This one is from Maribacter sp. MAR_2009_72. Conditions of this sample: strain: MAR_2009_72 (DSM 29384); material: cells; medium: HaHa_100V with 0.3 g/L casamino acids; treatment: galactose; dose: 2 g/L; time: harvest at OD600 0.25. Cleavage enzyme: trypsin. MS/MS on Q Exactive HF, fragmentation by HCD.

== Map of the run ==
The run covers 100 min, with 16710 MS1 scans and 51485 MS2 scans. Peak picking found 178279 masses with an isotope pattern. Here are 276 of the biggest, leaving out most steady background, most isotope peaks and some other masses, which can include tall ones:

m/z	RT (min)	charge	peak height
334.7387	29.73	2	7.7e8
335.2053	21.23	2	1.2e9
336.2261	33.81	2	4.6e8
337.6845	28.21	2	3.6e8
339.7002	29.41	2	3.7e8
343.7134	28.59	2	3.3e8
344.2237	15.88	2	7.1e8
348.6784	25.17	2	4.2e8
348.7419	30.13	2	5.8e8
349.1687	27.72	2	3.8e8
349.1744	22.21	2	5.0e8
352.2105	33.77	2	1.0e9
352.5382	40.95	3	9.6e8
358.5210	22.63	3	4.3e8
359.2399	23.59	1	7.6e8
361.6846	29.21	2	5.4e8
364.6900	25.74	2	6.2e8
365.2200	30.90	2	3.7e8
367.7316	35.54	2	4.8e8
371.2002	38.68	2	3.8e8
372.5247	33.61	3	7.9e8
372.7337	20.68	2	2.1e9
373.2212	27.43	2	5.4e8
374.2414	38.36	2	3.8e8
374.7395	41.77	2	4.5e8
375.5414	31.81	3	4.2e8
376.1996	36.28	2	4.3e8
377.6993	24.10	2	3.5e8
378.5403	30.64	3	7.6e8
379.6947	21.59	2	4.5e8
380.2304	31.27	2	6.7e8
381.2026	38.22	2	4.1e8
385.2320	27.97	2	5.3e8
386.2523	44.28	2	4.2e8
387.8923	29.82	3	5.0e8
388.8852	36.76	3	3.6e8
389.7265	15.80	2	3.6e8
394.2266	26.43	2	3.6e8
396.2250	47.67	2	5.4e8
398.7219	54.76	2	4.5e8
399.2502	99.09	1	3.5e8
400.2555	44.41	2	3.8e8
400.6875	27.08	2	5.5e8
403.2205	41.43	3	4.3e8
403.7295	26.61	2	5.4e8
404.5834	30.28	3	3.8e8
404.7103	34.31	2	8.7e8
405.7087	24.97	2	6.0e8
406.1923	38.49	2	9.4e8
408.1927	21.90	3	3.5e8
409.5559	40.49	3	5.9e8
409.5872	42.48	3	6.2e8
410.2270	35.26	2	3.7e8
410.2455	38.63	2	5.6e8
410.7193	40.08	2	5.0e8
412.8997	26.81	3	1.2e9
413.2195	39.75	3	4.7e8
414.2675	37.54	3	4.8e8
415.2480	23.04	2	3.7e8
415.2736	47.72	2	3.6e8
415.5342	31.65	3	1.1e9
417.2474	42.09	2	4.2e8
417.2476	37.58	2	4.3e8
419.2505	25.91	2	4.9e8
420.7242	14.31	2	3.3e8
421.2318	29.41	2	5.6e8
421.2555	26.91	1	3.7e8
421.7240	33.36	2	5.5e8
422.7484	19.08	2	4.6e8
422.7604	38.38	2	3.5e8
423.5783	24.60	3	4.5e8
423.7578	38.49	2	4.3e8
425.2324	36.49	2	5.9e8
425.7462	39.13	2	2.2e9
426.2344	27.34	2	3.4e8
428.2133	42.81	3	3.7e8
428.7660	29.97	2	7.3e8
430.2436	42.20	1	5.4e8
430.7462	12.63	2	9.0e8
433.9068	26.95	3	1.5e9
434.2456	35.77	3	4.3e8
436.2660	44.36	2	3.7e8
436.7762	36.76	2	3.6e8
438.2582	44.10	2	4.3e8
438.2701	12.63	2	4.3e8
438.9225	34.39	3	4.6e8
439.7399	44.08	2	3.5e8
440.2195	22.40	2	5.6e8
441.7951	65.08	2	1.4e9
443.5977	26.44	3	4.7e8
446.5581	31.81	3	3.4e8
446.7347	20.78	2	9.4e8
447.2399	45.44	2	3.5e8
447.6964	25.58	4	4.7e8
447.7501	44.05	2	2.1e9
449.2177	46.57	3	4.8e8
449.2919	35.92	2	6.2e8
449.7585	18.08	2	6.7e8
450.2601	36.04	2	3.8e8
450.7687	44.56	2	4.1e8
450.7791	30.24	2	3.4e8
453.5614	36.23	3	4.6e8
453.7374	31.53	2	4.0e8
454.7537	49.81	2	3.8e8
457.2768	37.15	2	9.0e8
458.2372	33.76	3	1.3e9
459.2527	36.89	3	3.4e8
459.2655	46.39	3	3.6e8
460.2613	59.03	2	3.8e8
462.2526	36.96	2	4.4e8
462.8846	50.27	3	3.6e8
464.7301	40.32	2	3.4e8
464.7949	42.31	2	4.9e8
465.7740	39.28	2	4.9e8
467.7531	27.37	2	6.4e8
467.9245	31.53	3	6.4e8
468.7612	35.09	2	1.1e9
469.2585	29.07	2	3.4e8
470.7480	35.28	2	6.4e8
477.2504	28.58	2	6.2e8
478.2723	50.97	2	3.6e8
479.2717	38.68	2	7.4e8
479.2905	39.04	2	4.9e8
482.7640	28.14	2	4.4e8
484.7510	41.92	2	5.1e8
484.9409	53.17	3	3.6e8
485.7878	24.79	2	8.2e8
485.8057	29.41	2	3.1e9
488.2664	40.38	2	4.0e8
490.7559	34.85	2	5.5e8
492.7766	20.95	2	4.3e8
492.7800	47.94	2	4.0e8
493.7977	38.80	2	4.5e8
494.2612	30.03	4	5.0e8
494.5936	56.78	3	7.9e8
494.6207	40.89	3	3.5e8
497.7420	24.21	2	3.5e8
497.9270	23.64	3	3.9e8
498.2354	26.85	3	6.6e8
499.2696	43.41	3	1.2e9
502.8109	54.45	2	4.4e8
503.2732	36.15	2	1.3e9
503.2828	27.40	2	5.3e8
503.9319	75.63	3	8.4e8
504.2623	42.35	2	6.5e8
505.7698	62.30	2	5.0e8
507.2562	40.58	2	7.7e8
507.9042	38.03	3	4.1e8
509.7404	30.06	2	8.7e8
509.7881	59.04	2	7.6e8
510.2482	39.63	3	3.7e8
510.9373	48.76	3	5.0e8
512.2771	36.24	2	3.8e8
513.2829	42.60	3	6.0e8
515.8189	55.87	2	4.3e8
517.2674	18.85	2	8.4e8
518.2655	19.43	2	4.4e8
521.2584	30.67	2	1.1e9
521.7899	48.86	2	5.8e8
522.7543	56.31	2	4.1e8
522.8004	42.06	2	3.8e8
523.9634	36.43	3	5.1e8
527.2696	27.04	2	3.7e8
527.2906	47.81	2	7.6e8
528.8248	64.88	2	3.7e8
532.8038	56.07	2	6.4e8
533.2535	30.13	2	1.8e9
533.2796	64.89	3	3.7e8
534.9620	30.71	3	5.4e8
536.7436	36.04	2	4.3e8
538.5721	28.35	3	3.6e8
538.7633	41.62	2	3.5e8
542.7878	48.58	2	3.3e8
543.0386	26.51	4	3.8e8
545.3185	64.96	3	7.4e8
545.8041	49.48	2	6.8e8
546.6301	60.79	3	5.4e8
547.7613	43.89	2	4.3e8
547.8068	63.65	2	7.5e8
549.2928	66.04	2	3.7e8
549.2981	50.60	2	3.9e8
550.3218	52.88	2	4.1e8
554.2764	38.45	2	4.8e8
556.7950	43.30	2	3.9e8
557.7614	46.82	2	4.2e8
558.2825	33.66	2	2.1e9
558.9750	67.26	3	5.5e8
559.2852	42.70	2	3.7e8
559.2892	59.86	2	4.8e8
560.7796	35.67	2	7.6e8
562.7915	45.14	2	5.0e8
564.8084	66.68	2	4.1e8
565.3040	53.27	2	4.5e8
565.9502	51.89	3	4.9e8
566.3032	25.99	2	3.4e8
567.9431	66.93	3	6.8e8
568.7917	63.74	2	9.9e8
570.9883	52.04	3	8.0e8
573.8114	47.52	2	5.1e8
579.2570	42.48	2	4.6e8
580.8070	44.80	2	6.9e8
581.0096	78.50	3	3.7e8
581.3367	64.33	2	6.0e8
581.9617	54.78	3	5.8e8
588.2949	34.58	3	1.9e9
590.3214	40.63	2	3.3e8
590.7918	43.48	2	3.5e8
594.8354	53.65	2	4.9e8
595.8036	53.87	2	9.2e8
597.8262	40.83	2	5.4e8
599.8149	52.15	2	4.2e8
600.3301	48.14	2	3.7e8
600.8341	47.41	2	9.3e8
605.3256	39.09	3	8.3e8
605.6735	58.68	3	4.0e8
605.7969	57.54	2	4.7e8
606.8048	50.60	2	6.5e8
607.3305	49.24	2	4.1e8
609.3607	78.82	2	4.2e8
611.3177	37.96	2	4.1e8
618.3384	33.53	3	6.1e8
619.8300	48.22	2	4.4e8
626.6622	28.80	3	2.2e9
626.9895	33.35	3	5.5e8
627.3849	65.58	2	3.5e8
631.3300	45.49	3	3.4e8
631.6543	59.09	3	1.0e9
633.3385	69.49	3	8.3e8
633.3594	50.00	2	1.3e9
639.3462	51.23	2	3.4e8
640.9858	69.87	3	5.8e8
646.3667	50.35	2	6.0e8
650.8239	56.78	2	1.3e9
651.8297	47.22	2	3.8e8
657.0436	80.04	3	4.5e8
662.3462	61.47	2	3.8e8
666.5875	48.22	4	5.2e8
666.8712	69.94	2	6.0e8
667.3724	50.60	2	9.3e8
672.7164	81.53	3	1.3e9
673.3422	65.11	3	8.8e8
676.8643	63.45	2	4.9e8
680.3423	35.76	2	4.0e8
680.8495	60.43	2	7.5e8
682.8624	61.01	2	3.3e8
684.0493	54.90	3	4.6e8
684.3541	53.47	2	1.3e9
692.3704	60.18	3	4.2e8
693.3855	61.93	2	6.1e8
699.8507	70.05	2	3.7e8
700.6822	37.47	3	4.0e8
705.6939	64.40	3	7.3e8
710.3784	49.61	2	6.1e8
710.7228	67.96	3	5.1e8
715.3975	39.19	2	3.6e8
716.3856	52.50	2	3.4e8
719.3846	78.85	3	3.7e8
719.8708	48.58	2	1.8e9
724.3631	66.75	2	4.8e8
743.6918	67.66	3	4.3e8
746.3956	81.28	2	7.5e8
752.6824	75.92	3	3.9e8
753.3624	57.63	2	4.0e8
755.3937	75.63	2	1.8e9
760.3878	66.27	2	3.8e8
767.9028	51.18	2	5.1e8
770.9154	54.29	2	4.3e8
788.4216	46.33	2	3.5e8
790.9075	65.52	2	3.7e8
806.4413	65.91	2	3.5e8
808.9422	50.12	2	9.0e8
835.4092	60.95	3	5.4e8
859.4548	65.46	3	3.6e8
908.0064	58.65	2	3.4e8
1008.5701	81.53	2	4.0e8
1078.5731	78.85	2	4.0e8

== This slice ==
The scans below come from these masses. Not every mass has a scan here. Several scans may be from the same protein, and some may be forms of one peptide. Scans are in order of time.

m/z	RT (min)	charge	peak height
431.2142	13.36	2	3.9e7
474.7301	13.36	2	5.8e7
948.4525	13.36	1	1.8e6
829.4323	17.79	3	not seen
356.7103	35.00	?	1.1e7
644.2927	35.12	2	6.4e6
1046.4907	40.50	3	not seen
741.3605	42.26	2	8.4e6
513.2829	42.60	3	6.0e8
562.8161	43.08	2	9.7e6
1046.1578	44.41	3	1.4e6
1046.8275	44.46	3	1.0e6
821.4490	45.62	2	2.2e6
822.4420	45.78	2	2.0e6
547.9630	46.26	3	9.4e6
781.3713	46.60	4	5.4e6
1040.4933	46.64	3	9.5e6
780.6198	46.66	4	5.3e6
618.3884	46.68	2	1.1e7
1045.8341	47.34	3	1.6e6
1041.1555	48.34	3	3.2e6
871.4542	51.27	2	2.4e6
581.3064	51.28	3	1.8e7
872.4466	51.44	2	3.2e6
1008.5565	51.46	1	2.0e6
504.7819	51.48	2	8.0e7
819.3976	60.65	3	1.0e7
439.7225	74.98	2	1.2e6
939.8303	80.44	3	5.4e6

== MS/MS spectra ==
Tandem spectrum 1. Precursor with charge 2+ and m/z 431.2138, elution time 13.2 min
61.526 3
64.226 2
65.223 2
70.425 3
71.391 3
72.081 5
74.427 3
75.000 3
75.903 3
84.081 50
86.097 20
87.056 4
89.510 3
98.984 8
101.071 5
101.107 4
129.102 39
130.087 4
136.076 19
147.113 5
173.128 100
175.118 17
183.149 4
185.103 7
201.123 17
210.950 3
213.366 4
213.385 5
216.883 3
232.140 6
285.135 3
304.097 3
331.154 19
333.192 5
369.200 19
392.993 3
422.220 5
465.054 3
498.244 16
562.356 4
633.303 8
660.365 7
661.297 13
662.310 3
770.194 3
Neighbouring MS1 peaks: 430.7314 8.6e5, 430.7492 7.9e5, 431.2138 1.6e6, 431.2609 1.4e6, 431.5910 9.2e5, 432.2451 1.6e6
Best match: SLYEHGR, probability 98%
Protein: Protein involved in meta-pathway of phenol degradation (V1I91_15750, A0ABU7IYD9, Maribacter cobaltidurans)
Matched peaks: y1 175.118, y2 232.140, y3 369.200, y4 498.244, y5 661.297, y5++ 331.154, b2 201.123, a2 173.128, imm. L/I 86.097, imm. Y 136.076

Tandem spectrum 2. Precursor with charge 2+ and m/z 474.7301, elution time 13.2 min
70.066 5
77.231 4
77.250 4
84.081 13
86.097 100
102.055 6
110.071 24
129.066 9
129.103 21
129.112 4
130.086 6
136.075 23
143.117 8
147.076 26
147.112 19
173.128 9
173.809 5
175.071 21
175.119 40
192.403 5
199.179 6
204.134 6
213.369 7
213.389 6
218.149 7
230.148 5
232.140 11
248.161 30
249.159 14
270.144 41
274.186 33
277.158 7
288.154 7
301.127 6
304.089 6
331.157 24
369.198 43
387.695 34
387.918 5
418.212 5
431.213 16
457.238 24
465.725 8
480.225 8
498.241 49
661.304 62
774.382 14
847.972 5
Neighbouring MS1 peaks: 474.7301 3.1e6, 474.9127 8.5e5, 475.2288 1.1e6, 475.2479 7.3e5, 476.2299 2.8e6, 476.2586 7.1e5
Relative to scan 1, this peptide measures about 87.03 Da heavier. The two peak together, so the shorter may have broken off the longer in the ion source. Recurring here: scan 1's y1, y2, y3, y4, y5 and y5++. Moved by the same mass: that scan's b2 to 288.154 (b3 here).
Best match: SSLYEHGR, probability 99%
Protein: Protein involved in meta-pathway of phenol degradation (V1I91_15750, A0ABU7IYD9, Maribacter cobaltidurans)
Matched peaks: y1 175.119, y2 232.140, y3 369.198, y4 498.241, y5 661.304, y5++ 331.157, y6 774.382, y6++ 387.695, y7++ 431.213, b2 175.071, b3 288.154, b3-H2O 270.144, a2 147.076, precursor-H2O++ 465.725, imm. L/I 86.097, imm. E 102.055, imm. H 110.071, imm. R 129.112, imm. Y 136.075

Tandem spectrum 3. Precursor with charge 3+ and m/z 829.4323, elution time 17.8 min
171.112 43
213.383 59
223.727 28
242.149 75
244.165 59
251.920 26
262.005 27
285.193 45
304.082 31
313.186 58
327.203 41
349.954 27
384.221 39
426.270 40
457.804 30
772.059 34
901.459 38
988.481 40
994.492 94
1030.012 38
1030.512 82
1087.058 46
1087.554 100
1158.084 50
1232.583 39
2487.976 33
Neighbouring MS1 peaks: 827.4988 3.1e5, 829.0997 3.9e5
Best match: VAAAIAPAKTETKEDSPSSEEKPK as its M+2 isotope, probability 90%
Matched peaks: y2 244.165, y8 901.459, y18++ 994.492, y19++ 1030.012, y22+++ 772.059, b2 171.112, b3 242.149, b4 313.186, b5 426.270, a4 285.193, AAAI internal 327.203, y19++ iso1 1030.512

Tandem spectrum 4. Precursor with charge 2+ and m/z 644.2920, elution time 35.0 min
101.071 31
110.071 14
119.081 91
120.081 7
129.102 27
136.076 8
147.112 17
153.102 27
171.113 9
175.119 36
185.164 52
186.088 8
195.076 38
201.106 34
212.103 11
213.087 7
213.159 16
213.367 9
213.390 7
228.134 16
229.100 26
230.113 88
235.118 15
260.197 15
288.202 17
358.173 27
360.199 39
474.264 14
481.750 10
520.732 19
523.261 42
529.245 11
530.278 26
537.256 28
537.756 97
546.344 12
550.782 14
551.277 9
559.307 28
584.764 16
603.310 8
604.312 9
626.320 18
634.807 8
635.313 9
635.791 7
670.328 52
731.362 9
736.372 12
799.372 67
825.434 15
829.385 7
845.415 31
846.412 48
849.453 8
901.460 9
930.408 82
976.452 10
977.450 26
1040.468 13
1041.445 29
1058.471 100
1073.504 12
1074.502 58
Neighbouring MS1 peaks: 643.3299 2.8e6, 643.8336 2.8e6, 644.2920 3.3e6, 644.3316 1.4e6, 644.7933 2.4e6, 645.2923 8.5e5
Best match: TQQMEFYGQR, probability 99%
Matched peaks: y1 175.119, y3 360.199, y4 523.261, y5 670.328, y6 799.372, y7 930.408, y8 1058.471, b2 230.113, b3 358.173, y8-H2O 1040.468, y8-NH3 1041.445, y8-H2O++ 520.732, y9-H2O++ 584.764, b2-H2O 212.103, b2-NH3 213.087, imm. Q 101.071, imm. F 120.081, imm. Y 136.076
Likely interfering peptide: VIPMNQEGELR (2+, m/z 643.33): b2 213.159, y2 288.202, y4 474.264, y5 603.310, y6 731.362, y7 845.415, y8 976.452, y9 1073.504

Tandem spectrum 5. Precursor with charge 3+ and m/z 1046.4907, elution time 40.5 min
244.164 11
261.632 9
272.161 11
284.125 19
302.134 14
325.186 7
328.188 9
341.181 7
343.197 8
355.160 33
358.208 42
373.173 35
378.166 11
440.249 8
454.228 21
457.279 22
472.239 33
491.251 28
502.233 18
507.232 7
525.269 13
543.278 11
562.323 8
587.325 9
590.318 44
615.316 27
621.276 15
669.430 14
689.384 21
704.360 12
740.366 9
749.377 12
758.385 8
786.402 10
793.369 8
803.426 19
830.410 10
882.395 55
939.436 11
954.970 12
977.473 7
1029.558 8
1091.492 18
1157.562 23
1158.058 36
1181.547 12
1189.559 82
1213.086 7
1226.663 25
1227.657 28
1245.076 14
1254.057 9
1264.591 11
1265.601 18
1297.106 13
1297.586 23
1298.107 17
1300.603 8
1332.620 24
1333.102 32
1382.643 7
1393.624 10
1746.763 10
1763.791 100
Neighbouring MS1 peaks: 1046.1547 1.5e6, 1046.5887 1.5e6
Best match: AETAVASQPVSM[Oxidation]ALPSGEEGTEEVKNSNMR as its M+2 isotope, probability 90%
Matched peaks: y4 507.232, y5 621.276, y6 749.377, y8 977.473, y11 1264.591, y12 1393.624, y16 1763.791, y16++ 882.395, y20++ 1091.492, y22++ 1189.559, y24++ 1297.106, y25++ 1332.620, b3 302.134, b4 373.173, b5 472.239, b6 543.278, y16-NH3 1746.763, y23-NH3++ 1245.076, b3-H2O 284.125, b4-H2O 355.160, b5-H2O 454.228, b6-H2O 525.269, b8-H2O 740.366, TAV internal 272.161, QPV internal 325.186, TAVA internal 343.197, PVSM[Oxidation]A internal 502.233, PVSM[Oxidation]AL internal 615.316, y11 iso1 1265.601

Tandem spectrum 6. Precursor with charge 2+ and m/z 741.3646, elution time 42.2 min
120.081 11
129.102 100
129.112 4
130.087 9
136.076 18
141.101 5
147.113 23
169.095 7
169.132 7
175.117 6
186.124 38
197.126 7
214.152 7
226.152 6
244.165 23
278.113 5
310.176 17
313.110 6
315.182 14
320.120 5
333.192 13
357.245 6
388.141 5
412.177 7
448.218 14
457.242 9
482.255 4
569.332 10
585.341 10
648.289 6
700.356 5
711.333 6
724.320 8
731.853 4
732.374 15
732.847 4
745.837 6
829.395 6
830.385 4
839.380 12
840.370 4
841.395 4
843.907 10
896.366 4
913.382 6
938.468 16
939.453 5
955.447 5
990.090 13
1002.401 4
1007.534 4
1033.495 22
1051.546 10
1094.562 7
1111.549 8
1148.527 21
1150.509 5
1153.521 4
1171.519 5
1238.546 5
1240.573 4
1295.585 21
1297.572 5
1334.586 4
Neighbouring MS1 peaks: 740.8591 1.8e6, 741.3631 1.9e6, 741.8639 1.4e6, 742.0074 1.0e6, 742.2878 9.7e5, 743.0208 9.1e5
Best match: GKFDGFEDKFYK as its M+1 isotope, probability 90%
Matched peaks: y1 147.113, y2 310.176, y3 457.242, y4 585.341, y5 700.356, y6 829.395, y8 1033.495, y9 1148.527, y10 1295.585, y10++ 648.289, b2 186.124, b3 333.192, b4 448.218, b8 896.366, b10 1171.519, b11 1334.586, y1-H2O 129.102, y1-NH3 130.087, b2-NH3 169.095, b3-H2O 315.182, b10-H2O 1153.521, precursor-H2O++ 731.853, FDG internal 320.120, imm. F 120.081, imm. Y 136.076

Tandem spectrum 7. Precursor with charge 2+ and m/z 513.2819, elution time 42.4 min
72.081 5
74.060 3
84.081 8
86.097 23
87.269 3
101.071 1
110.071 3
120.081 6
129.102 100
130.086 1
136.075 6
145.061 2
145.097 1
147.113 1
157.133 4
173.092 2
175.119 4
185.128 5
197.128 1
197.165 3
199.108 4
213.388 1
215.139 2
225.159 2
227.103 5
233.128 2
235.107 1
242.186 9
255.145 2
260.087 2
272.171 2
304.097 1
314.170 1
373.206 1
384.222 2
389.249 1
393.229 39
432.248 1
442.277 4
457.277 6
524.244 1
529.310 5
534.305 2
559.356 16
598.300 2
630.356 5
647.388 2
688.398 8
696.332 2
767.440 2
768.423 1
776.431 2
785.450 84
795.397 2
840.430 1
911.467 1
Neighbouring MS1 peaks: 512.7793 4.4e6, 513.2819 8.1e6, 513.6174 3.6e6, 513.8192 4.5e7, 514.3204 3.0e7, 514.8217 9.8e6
Best match: LAEIYLM[Oxidation]R as its M+1 isotope, probability 60%; or anything else, probability 40%
Matched peaks: y1 175.119, y4 598.300, y6 840.430, y7 911.467, b2 185.128, b3 314.170, y4-CH4SO 534.305, y5-CH4SO 647.388, y6-CH4SO 776.431, a2 157.133, imm. L/I 86.097, imm. Y 136.075

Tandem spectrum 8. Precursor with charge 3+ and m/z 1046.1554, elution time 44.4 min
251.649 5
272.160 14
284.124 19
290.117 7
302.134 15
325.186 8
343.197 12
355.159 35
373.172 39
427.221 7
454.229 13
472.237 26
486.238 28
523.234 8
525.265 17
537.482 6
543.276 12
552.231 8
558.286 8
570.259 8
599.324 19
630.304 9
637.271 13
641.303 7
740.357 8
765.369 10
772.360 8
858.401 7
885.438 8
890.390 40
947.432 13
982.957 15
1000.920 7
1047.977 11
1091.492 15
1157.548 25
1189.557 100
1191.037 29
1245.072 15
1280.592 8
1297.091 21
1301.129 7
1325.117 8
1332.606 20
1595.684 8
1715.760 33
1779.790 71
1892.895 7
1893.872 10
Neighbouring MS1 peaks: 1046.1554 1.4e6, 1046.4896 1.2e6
Best match: AETAVASQPVSMALPSGEEGTEEVKNSNM[Oxidation]R as its M+1 isotope, probability 99%
Matched peaks: y4 523.234, y5 637.271, y6 765.369, y11 1280.592, y14 1595.684, y16 1779.790, y16++ 890.390, y17 1892.895, y19++ 1047.977, y20++ 1091.492, y22++ 1189.557, y24++ 1297.091, y25++ 1332.606, b3 302.134, b4 373.172, b5 472.237, b6 543.276, b7 630.304, y22-CH4SO++ 1157.548, y23-NH3++ 1245.072, b3-H2O 284.124, b4-H2O 355.159, b5-H2O 454.229, b6-H2O 525.265, b8-H2O 740.357, TAV internal 272.160, SMA internal 290.117, QPV internal 325.186, TAVA internal 343.197, PVSMA internal 486.238, PVSMAL internal 599.324

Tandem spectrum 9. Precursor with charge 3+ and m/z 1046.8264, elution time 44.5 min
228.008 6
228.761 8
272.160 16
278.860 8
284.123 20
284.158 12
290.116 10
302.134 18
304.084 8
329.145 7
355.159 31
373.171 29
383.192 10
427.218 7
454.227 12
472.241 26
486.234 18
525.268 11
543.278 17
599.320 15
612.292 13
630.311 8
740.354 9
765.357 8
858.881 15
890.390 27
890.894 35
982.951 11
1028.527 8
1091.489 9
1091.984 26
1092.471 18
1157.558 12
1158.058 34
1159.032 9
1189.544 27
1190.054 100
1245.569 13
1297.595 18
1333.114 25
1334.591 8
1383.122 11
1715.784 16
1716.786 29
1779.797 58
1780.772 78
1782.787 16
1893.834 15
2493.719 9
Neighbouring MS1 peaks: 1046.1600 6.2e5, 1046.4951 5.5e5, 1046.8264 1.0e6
Best match: AETAVASQPVSMALPSGEEGTEEVKN[Deamidated]SNM[Oxidation]R as its M+2 isotope, probability 55%; or AETAVASQPVSMALPSGEEGTEEVKNSN[Deamidated]M[Oxidation]R as its M+2 isotope, probability 30%
Matched peaks under the best match: y16 1780.772, y16++ 890.894, y17 1893.834, y18++ 982.951, y20++ 1091.984, y22++ 1190.054, y24++ 1297.595, y25++ 1333.114, b3 302.134, b4 373.171, b5 472.241, b6 543.278, b7 630.311, y23-NH3++ 1245.569, b3-H2O 284.123, b4-H2O 355.159, b5-H2O 454.227, b6-H2O 525.268, b7-H2O 612.292, b8-H2O 740.354, TAV internal 272.160, SMA internal 290.116, PVSMAL internal 599.320

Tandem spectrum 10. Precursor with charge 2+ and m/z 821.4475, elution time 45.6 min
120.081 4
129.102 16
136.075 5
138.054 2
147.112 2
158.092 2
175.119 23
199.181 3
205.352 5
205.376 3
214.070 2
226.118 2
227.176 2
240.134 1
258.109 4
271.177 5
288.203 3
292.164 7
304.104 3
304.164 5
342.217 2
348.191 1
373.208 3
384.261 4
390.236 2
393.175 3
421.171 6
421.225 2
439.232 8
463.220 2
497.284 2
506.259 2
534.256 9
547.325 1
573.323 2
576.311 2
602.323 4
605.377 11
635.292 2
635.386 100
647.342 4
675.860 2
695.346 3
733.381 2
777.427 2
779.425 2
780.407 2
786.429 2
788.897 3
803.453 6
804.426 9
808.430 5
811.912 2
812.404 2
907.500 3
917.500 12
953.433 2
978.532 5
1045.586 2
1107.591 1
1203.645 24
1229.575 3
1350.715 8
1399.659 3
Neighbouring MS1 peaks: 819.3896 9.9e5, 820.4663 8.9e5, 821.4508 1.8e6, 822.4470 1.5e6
Best match: YKFPQAVLYTAGQR, probability 90%
Matched peaks: y1 175.119, y6 695.346, y7 808.430, y8 907.500, y9 978.532, y11 1203.645, y11++ 602.323, y12 1350.715, y12++ 675.860, b2 292.164, b3 439.232, y1-NH3 158.092, b3-H2O 421.225, YTAG internal 393.175, imm. F 120.081, imm. Y 136.075

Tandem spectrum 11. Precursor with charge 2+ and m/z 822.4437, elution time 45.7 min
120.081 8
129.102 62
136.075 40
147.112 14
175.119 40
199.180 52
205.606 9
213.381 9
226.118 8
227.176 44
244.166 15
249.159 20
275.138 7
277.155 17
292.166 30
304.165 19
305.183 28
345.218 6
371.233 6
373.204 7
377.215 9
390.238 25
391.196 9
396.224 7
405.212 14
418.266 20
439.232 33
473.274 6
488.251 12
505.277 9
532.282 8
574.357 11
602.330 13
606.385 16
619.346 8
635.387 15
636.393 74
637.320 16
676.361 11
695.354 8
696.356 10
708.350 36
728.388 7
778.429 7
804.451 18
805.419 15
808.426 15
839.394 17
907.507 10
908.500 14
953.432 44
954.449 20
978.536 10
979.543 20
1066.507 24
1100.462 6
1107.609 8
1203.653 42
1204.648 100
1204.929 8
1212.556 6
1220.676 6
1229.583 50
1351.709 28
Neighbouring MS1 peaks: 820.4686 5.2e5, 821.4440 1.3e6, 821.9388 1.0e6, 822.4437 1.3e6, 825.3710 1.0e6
Best match: YKFPQAVLYTAGQR as its M+2 isotope, probability 98%
Matched peaks: y1 175.119, y5 532.282, y6 695.354, y7 808.426, y8 907.507, y9 978.536, y11 1203.653, y11++ 602.330, b2 292.166, b3 439.232, b2-NH3 275.138, PQAV internal 396.224, imm. F 120.081, imm. Y 136.075, y6 iso1 696.356, y9 iso1 979.543, y11 iso1 1204.648

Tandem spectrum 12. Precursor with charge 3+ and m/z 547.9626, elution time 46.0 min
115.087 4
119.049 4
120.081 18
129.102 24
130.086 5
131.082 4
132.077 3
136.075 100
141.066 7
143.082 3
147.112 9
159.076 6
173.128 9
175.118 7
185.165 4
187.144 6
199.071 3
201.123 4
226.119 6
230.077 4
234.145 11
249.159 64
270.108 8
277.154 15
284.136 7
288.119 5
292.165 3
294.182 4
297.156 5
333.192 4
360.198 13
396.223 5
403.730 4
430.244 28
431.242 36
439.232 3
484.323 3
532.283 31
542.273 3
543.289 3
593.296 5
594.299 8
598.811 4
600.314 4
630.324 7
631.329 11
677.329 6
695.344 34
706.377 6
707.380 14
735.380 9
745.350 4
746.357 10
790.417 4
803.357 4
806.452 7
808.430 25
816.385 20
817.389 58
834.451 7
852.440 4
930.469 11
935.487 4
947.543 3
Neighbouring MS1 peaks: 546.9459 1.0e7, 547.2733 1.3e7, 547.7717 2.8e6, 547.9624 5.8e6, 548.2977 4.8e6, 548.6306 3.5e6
Same neutral mass as scan 10, at another charge and at about the same time. Recurring here: that scan's b2, b3, y1, y6 and y7.
Best match: YKFPQAVLYTAGQR, probability 99%
Matched peaks: y1 175.118, y3 360.198, y4 431.242, y5 532.283, y6 695.344, y7 808.430, b2 292.165, b3 439.232, b6 735.380, b7 834.451, b8 947.543, y6-H2O 677.329, y7-H2O 790.417, a7 806.452, PQA internal 297.156, PQAV internal 396.223, imm. F 120.081, imm. Y 136.075

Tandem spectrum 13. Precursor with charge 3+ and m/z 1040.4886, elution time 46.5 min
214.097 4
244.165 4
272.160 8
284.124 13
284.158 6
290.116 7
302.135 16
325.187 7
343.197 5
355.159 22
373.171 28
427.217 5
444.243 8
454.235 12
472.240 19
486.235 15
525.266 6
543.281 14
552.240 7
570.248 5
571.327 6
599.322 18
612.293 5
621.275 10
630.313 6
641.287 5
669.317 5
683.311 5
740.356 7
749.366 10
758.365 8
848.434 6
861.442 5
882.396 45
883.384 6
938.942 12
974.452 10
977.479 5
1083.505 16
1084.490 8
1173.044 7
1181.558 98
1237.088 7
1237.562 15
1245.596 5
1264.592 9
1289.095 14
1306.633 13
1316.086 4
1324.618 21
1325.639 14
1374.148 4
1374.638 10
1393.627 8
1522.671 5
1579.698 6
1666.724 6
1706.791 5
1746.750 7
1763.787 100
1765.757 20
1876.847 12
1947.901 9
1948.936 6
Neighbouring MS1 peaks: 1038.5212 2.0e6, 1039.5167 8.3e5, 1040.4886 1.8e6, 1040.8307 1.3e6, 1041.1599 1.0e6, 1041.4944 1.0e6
Best match: AETAVASQPVSMALPSGEEGTEEVKNSNMR, probability 99%
Matched peaks: y5 621.275, y6 749.366, y7 848.434, y8 977.479, y11 1264.592, y12 1393.627, y13 1522.671, y14 1579.698, y15 1666.724, y16 1763.787, y16++ 882.396, y17 1876.847, y17++ 938.942, y18 1947.901, y18++ 974.452, y20++ 1083.505, y22++ 1181.558, y23++ 1245.596, y24++ 1289.095, y25++ 1324.618, y26++ 1374.148, b3 302.135, b4 373.171, b5 472.240, b6 543.281, b7 630.313, b8 758.365, y16-NH3 1746.750, y22-NH3++ 1173.044, y23-NH3++ 1237.088, y25-NH3++ 1316.086, b3-H2O 284.124, b4-H2O 355.159, b5-H2O 454.235, b6-H2O 525.266, b7-H2O 612.293, b8-H2O 740.356, a5 444.243, TAV internal 272.160, PVS internal 284.158, SMA internal 290.116, QPV internal 325.187, TAVA internal 343.197, PVSMA internal 486.235, PVSMAL internal 599.322, y26++ iso1 1374.638

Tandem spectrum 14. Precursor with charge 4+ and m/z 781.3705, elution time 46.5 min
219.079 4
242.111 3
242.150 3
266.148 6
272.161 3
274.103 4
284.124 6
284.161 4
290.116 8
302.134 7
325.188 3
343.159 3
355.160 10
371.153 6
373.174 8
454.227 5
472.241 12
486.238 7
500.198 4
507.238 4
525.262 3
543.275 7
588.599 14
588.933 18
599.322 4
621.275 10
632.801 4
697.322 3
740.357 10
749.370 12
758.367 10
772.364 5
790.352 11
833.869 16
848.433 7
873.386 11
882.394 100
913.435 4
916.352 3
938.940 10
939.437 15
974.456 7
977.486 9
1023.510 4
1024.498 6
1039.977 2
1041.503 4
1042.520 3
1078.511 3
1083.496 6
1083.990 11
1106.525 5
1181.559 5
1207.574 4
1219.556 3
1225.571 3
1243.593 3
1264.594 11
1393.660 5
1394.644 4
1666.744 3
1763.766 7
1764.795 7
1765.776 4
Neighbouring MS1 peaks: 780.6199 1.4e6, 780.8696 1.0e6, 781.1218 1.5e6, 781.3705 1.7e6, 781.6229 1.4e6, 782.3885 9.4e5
Best match: AETAVASQPVSMALPSGEEGTEEVKNSNMR as its M+3 isotope, probability 99%
Matched peaks: y4 507.238, y5 621.275, y6 749.370, y7 848.433, y8 977.486, y9 1106.525, y10 1207.574, y11 1264.594, y11++ 632.801, y12++ 697.322, y14++ 790.352, y15 1666.744, y15++ 833.869, y16 1763.766, y16++ 882.394, y16+++ 588.599, y17++ 938.940, y18++ 974.456, y19++ 1039.977, y20++ 1083.496, y22++ 1181.559, b3 302.134, b4 373.174, b5 472.241, b6 543.275, b8 758.367, b13 1243.593, y16-H2O++ 873.386, b3-H2O 284.124, b4-H2O 355.160, b5-H2O 454.227, b6-H2O 525.262, b8-H2O 740.357, b11-H2O 1023.510, b11-NH3 1024.498, SM internal 219.079, PSG internal 242.111, AVA internal 242.150, PVS-H2O internal 266.148, TAV internal 272.161, SGE internal 274.103, PVS internal 284.161, SMA internal 290.116, QPV internal 325.188, PSGE internal 371.153, PVSMA internal 486.238, PSGEE internal 500.198, PVSMAL internal 599.322, y16+++ iso1 588.933, y17++ iso1 939.437, y20++ iso1 1083.990

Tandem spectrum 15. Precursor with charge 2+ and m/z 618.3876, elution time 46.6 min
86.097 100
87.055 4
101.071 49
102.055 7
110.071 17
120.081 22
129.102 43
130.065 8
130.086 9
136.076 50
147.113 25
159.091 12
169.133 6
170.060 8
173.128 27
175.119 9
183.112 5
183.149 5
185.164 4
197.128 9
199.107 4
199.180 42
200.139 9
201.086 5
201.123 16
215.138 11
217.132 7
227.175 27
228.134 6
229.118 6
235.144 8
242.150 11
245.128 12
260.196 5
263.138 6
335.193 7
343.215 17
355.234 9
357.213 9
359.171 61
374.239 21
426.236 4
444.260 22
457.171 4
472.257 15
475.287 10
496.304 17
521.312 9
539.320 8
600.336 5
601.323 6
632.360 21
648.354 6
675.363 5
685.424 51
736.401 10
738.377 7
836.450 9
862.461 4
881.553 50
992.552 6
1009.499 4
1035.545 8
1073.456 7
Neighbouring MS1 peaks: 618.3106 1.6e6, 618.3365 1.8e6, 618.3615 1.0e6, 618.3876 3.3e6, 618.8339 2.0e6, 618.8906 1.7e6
Best match: ILQPVPITNIK, probability 98%
Matched peaks: y1 147.113, y2 260.196, y3 374.239, y4 475.287, y6 685.424, y6++ 343.215, b2 227.175, b3 355.234, y1-H2O 129.102, y1-NH3 130.086, y3-NH3 357.213, y9-H2O++ 496.304, a2 199.180, PITN internal 426.236, PITNI internal 539.320, imm. L/I 86.097, imm. N 87.055, imm. Q 101.071

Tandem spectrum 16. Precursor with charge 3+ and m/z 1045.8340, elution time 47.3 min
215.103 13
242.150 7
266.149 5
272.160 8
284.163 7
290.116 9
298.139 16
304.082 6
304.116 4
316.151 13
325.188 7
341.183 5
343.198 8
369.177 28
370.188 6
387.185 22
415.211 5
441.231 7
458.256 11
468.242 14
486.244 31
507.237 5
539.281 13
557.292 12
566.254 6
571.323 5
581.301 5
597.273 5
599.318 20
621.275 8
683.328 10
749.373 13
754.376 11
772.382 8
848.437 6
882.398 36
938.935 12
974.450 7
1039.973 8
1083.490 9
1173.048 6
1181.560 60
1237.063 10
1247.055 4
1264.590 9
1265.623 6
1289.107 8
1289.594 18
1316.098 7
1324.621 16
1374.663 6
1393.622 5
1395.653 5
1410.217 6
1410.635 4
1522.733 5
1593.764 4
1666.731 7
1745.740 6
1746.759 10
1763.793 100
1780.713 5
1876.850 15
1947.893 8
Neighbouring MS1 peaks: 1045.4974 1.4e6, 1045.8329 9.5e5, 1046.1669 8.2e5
Compared with scan 13, this peptide measures about 16.04 Da heavier. The peaks in common include that scan's y12, y15, y16, y16++, y17, y17++, y18 and y18++.
Best match: AETAVASQPVSM[Oxidation]ALPSGEEGTEEVKNSNMR, probability 75%; or AETAVASQP[Oxidation]VSMALPSGEEGTEEVKNSNMR, probability 15%
Matched peaks under the best match: y4 507.237, y5 621.275, y6 749.373, y7 848.437, y11 1264.590, y12 1393.622, y15 1666.731, y16 1763.793, y16++ 882.398, y17 1876.850, y17++ 938.935, y18 1947.893, y18++ 974.450, y16-NH3 1746.759, AVA internal 242.150, TAV internal 272.160, QPV internal 325.188, TAVA internal 343.198

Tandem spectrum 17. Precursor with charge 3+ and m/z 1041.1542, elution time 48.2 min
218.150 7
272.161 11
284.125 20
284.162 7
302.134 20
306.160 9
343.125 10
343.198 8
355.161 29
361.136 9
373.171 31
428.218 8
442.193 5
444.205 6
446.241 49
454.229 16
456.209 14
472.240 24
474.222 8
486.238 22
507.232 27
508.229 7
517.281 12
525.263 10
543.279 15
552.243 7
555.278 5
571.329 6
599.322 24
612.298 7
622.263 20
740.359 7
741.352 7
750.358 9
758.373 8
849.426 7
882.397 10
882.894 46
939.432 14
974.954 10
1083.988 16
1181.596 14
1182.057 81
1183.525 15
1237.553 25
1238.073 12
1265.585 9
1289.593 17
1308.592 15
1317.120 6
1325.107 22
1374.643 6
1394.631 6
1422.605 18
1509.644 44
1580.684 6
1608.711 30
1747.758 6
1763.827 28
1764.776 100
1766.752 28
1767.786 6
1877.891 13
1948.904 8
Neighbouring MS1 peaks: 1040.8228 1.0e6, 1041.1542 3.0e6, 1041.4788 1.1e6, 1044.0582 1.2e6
Best match: AETAVASQPVSMALPSGEEGTEEVKN[Deamidated]SNMR as its M+1 isotope, probability 85%; or anything else, probability 15%
Matched peaks: y2 306.160, y4 507.232, y5 622.263, y6 750.358, y7 849.426, y11 1265.585, y12 1394.631, y14 1580.684, y16 1764.776, y16++ 882.894, y17 1877.891, y17++ 939.432, y18 1948.904, y18++ 974.954, y20++ 1083.988, y22++ 1182.057, y24++ 1289.593, y25++ 1325.107, y26++ 1374.643, b3 302.134, b4 373.171, b5 472.240, b6 543.279, b8 758.373, y16-NH3 1747.758, y23-NH3++ 1237.553, b3-H2O 284.125, b4-H2O 355.161, b5-H2O 454.229, b6-H2O 525.263, b7-H2O 612.298, b8-H2O 740.359, b8-NH3 741.352, TAV internal 272.161, PVS internal 284.162, VKN[Deamidated] internal 343.198, PVSMA internal 486.238, PVSMAL internal 599.322

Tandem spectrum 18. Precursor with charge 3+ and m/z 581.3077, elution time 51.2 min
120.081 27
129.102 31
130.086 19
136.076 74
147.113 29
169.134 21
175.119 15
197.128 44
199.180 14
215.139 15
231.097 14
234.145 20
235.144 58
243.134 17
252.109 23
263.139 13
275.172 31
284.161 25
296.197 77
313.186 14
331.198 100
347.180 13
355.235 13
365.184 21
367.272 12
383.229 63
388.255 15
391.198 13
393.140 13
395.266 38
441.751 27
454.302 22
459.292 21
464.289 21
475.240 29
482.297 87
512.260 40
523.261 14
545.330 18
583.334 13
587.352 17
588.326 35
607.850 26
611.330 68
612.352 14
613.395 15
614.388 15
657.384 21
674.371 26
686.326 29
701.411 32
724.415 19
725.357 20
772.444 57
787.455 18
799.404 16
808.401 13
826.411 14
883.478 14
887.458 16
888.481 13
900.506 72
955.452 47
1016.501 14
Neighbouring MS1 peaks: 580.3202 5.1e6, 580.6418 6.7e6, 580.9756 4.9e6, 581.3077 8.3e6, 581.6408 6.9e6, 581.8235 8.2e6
Best match: YREYLTELETIPSK, probability 99%
Matched peaks: y1 147.113, y2 234.145, y3 331.198, y5 545.330, y6 674.371, y7 787.455, b5 725.357, b6 826.411, b7 955.452, y1-H2O 129.102, y1-NH3 130.086, y3-H2O 313.186, b6-H2O 808.401, imm. Y 136.076

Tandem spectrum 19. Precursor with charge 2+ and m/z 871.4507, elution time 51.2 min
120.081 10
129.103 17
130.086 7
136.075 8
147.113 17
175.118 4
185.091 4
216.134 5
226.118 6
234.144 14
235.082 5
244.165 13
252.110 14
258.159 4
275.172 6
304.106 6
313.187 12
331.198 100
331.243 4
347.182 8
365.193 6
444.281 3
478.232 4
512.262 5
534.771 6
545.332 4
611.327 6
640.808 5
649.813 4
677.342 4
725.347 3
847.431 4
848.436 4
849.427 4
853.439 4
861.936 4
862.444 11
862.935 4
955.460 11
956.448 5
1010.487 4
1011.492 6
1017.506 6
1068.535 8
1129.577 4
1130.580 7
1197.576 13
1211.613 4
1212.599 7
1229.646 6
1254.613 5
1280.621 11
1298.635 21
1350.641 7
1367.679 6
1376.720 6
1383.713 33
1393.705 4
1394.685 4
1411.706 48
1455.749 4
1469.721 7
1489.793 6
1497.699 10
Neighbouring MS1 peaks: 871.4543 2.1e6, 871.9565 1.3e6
The same neutral mass as scan 18, at another charge and at about the same time. The peaks in common include scan 18's b7, y1, y2, y3 and y5.
Best match: YREYLTELETIPSK, probability 99%
Matched peaks: y1 147.113, y2 234.144, y3 331.198, y4 444.281, y5 545.332, b7 955.460, b7++ 478.232, b8 1068.535, b8++ 534.771, b9 1197.576, b10 1298.635, b10++ 649.813, b11 1411.706, y1-H2O 129.103, y1-NH3 130.086, y2-H2O 216.134, y3-H2O 313.187, b10-H2O 1280.621, b10-H2O++ 640.808, b11-H2O 1393.705, b11-NH3 1394.685, a11 1383.713, precursor-H2O++ 862.444, precursor-NH3++ 862.935, PS internal 185.091, imm. Y 136.075

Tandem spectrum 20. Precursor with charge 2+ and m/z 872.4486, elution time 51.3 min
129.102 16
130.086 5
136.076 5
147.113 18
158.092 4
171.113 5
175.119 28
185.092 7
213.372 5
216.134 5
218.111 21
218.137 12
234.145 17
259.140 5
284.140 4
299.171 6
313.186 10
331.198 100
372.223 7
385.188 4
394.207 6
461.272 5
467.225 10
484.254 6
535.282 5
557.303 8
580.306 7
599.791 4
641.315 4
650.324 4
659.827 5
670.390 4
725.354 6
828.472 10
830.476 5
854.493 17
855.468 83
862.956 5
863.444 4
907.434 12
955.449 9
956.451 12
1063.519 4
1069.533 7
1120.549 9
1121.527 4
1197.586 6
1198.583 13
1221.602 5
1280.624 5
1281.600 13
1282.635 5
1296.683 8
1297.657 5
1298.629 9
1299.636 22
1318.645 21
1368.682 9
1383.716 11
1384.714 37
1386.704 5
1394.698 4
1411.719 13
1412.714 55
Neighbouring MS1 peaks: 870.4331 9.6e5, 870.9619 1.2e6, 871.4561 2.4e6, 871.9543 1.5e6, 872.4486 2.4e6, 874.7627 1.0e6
Best match: YREYLTELETIPSK as its M+2 isotope, probability 90%
Matched peaks: y1 147.113, y2 234.145, y3 331.198, b5 725.354, b7 955.449, b9 1197.586, b10 1298.629, b11 1411.719, y1-H2O 129.102, y1-NH3 130.086, y2-H2O 216.134, y3-H2O 313.186, y10-NH3++ 557.303, b10-H2O 1280.624, b10-NH3 1281.600, b11-NH3 1394.698, a11 1383.716, imm. Y 136.076, b7 iso1 956.451, b9 iso1 1198.583, b10 iso1 1299.636, a11 iso1 1384.714, b11 iso1 1412.714

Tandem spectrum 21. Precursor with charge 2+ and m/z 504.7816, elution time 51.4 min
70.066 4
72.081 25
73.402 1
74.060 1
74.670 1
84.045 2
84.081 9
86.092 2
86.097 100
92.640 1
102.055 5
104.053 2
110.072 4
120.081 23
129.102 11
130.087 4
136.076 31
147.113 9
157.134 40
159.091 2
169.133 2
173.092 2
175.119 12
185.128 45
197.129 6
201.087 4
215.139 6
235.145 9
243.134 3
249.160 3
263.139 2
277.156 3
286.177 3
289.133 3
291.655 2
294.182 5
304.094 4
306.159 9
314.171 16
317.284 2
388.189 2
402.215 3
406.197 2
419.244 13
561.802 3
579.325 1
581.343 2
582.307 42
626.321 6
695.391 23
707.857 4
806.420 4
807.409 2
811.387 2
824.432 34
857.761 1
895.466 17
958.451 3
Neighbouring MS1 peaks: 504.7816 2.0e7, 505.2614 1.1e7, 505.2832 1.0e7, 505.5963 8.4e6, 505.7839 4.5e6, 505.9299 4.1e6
Best match: LAEIYLMR, probability 99%
Matched peaks: y1 175.119, y2 306.159, y3 419.244, y4 582.307, y4++ 291.655, y5 695.391, y6 824.432, y7 895.466, b2 185.128, b3 314.171, y2-NH3 289.133, y3-NH3 402.215, y6-H2O 806.420, y6-NH3 807.409, a2 157.134, a3 286.177, AE-CO internal 173.092, AE internal 201.087, EI-CO internal 215.139, EI internal 243.134, IY-CO internal 249.160, IY internal 277.156, EIY-H2O internal 388.189, EIY internal 406.197, imm. E-H2O 84.045, imm. L/I 86.097, imm. E 102.055, imm. M 104.053, imm. Y 136.076

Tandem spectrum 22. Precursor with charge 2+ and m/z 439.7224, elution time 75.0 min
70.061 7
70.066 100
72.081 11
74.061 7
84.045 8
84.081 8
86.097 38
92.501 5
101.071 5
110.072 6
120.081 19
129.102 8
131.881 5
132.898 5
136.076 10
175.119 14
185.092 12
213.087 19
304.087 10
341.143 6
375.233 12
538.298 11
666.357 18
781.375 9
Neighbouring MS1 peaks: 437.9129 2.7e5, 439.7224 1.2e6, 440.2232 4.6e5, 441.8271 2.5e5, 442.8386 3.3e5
Best match: PDQYSIR, probability 90%; or PDQYSLR, probability 5%
Protein: Protein involved in meta-pathway of phenol degradation (V1I91_15750, A0ABU7IYD9, Maribacter cobaltidurans)
Matched peaks under the best match: y1 175.119, y3 375.233, y4 538.298, y5 666.357, y6 781.375, b2 213.087, b3 341.143, a2 185.092, imm. P 70.066, imm. Q-NH3 84.045, imm. L/I 86.097, imm. Q 101.071, imm. Y 136.076

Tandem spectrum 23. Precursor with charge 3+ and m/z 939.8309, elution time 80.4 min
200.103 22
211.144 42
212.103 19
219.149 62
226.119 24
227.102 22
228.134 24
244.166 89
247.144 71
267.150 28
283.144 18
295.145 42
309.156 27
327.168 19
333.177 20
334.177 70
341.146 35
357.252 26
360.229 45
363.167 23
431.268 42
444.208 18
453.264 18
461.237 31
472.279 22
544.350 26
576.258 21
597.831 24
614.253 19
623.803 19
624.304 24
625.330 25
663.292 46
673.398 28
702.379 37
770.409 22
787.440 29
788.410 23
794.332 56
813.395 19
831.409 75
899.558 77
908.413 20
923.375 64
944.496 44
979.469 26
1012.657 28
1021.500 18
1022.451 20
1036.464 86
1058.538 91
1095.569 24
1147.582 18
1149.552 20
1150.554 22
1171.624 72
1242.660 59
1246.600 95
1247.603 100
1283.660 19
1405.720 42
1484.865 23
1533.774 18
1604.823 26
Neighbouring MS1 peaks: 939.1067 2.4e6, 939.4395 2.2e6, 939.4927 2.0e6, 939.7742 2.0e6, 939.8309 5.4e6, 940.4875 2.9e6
Best match: FVLALENPQTVAQYALNIETEDLPK as its M+1 isotope, probability 98%
Matched peaks: y2 244.166, y3 357.252, y4 472.279, y6 702.379, y7 831.409, y8 944.496, y9 1058.538, y10 1171.624, y11 1242.660, y12 1405.720, y13 1533.774, y14 1604.823, b2 247.144, b3 360.229, b4 431.268, b5 544.350, b6 673.398, b7 787.440, y7-H2O 813.395, b7-NH3 770.409, a2 219.149, AQ internal 200.103, LP internal 211.144, NP internal 212.103, PQ internal 226.119, LN internal 228.134, PQT-H2O internal 309.156, PQT internal 327.168, ENP internal 341.146, AQY internal 363.167, PQTVAQ internal 625.330

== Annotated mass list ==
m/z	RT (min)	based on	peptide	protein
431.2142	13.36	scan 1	SLYEHGR	Protein involved in meta-pathway of phenol degradation (A0ABU7IYD9)
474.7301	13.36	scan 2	SSLYEHGR	Protein involved in meta-pathway of phenol degradation (A0ABU7IYD9)
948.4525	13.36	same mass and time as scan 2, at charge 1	SSLYEHGR	Protein involved in meta-pathway of phenol degradation (A0ABU7IYD9)
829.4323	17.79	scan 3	VAAAIAPAKTETKEDSPSSEEKPK as its M+2 isotope	-
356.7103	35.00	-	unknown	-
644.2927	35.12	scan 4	TQQMEFYGQR	-
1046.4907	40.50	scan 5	AETAVASQPVSM[Oxidation]ALPSGEEGTEEVKNSNMR as its M+2 isotope	-
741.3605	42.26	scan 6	GKFDGFEDKFYK as its M+1 isotope	-
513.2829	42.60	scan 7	LAEIYLM[Oxidation]R as its M+1 isotope (uncertain)	-
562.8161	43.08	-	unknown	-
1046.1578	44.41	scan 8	AETAVASQPVSMALPSGEEGTEEVKNSNM[Oxidation]R as its M+1 isotope	-
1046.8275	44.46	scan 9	AETAVASQPVSMALPSGEEGTEEVKN[Deamidated]SNM[Oxidation]R as its M+2 isotope (uncertain)	-
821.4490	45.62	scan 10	YKFPQAVLYTAGQR	-
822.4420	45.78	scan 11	YKFPQAVLYTAGQR as its M+2 isotope	-
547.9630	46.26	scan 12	YKFPQAVLYTAGQR	-
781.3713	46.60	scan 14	AETAVASQPVSMALPSGEEGTEEVKNSNMR as its M+3 isotope	-
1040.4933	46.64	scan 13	AETAVASQPVSMALPSGEEGTEEVKNSNMR	-
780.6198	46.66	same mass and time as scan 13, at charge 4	AETAVASQPVSMALPSGEEGTEEVKNSNMR	-
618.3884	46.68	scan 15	ILQPVPITNIK	-
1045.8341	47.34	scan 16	AETAVASQPVSM[Oxidation]ALPSGEEGTEEVKNSNMR (site uncertain)	-
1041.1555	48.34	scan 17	AETAVASQPVSMALPSGEEGTEEVKN[Deamidated]SNMR as its M+1 isotope	-
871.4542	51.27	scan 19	YREYLTELETIPSK	-
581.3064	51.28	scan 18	YREYLTELETIPSK	-
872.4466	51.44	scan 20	YREYLTELETIPSK as its M+2 isotope	-
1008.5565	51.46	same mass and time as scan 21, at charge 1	LAEIYLMR	-
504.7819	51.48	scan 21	LAEIYLMR	-
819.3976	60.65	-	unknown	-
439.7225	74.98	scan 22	PDQYSIR	Protein involved in meta-pathway of phenol degradation (A0ABU7IYD9)
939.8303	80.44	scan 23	FVLALENPQTVAQYALNIETEDLPK as its M+1 isotope	-

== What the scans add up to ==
- Scans 1, 2 and 22: 3 peptides of Protein involved in meta-pathway of phenol degradation (V1I91_15750, A0ABU7IYD9, Maribacter cobaltidurans). These scans cover residues 113-120 and 251-257 of its 379 residues.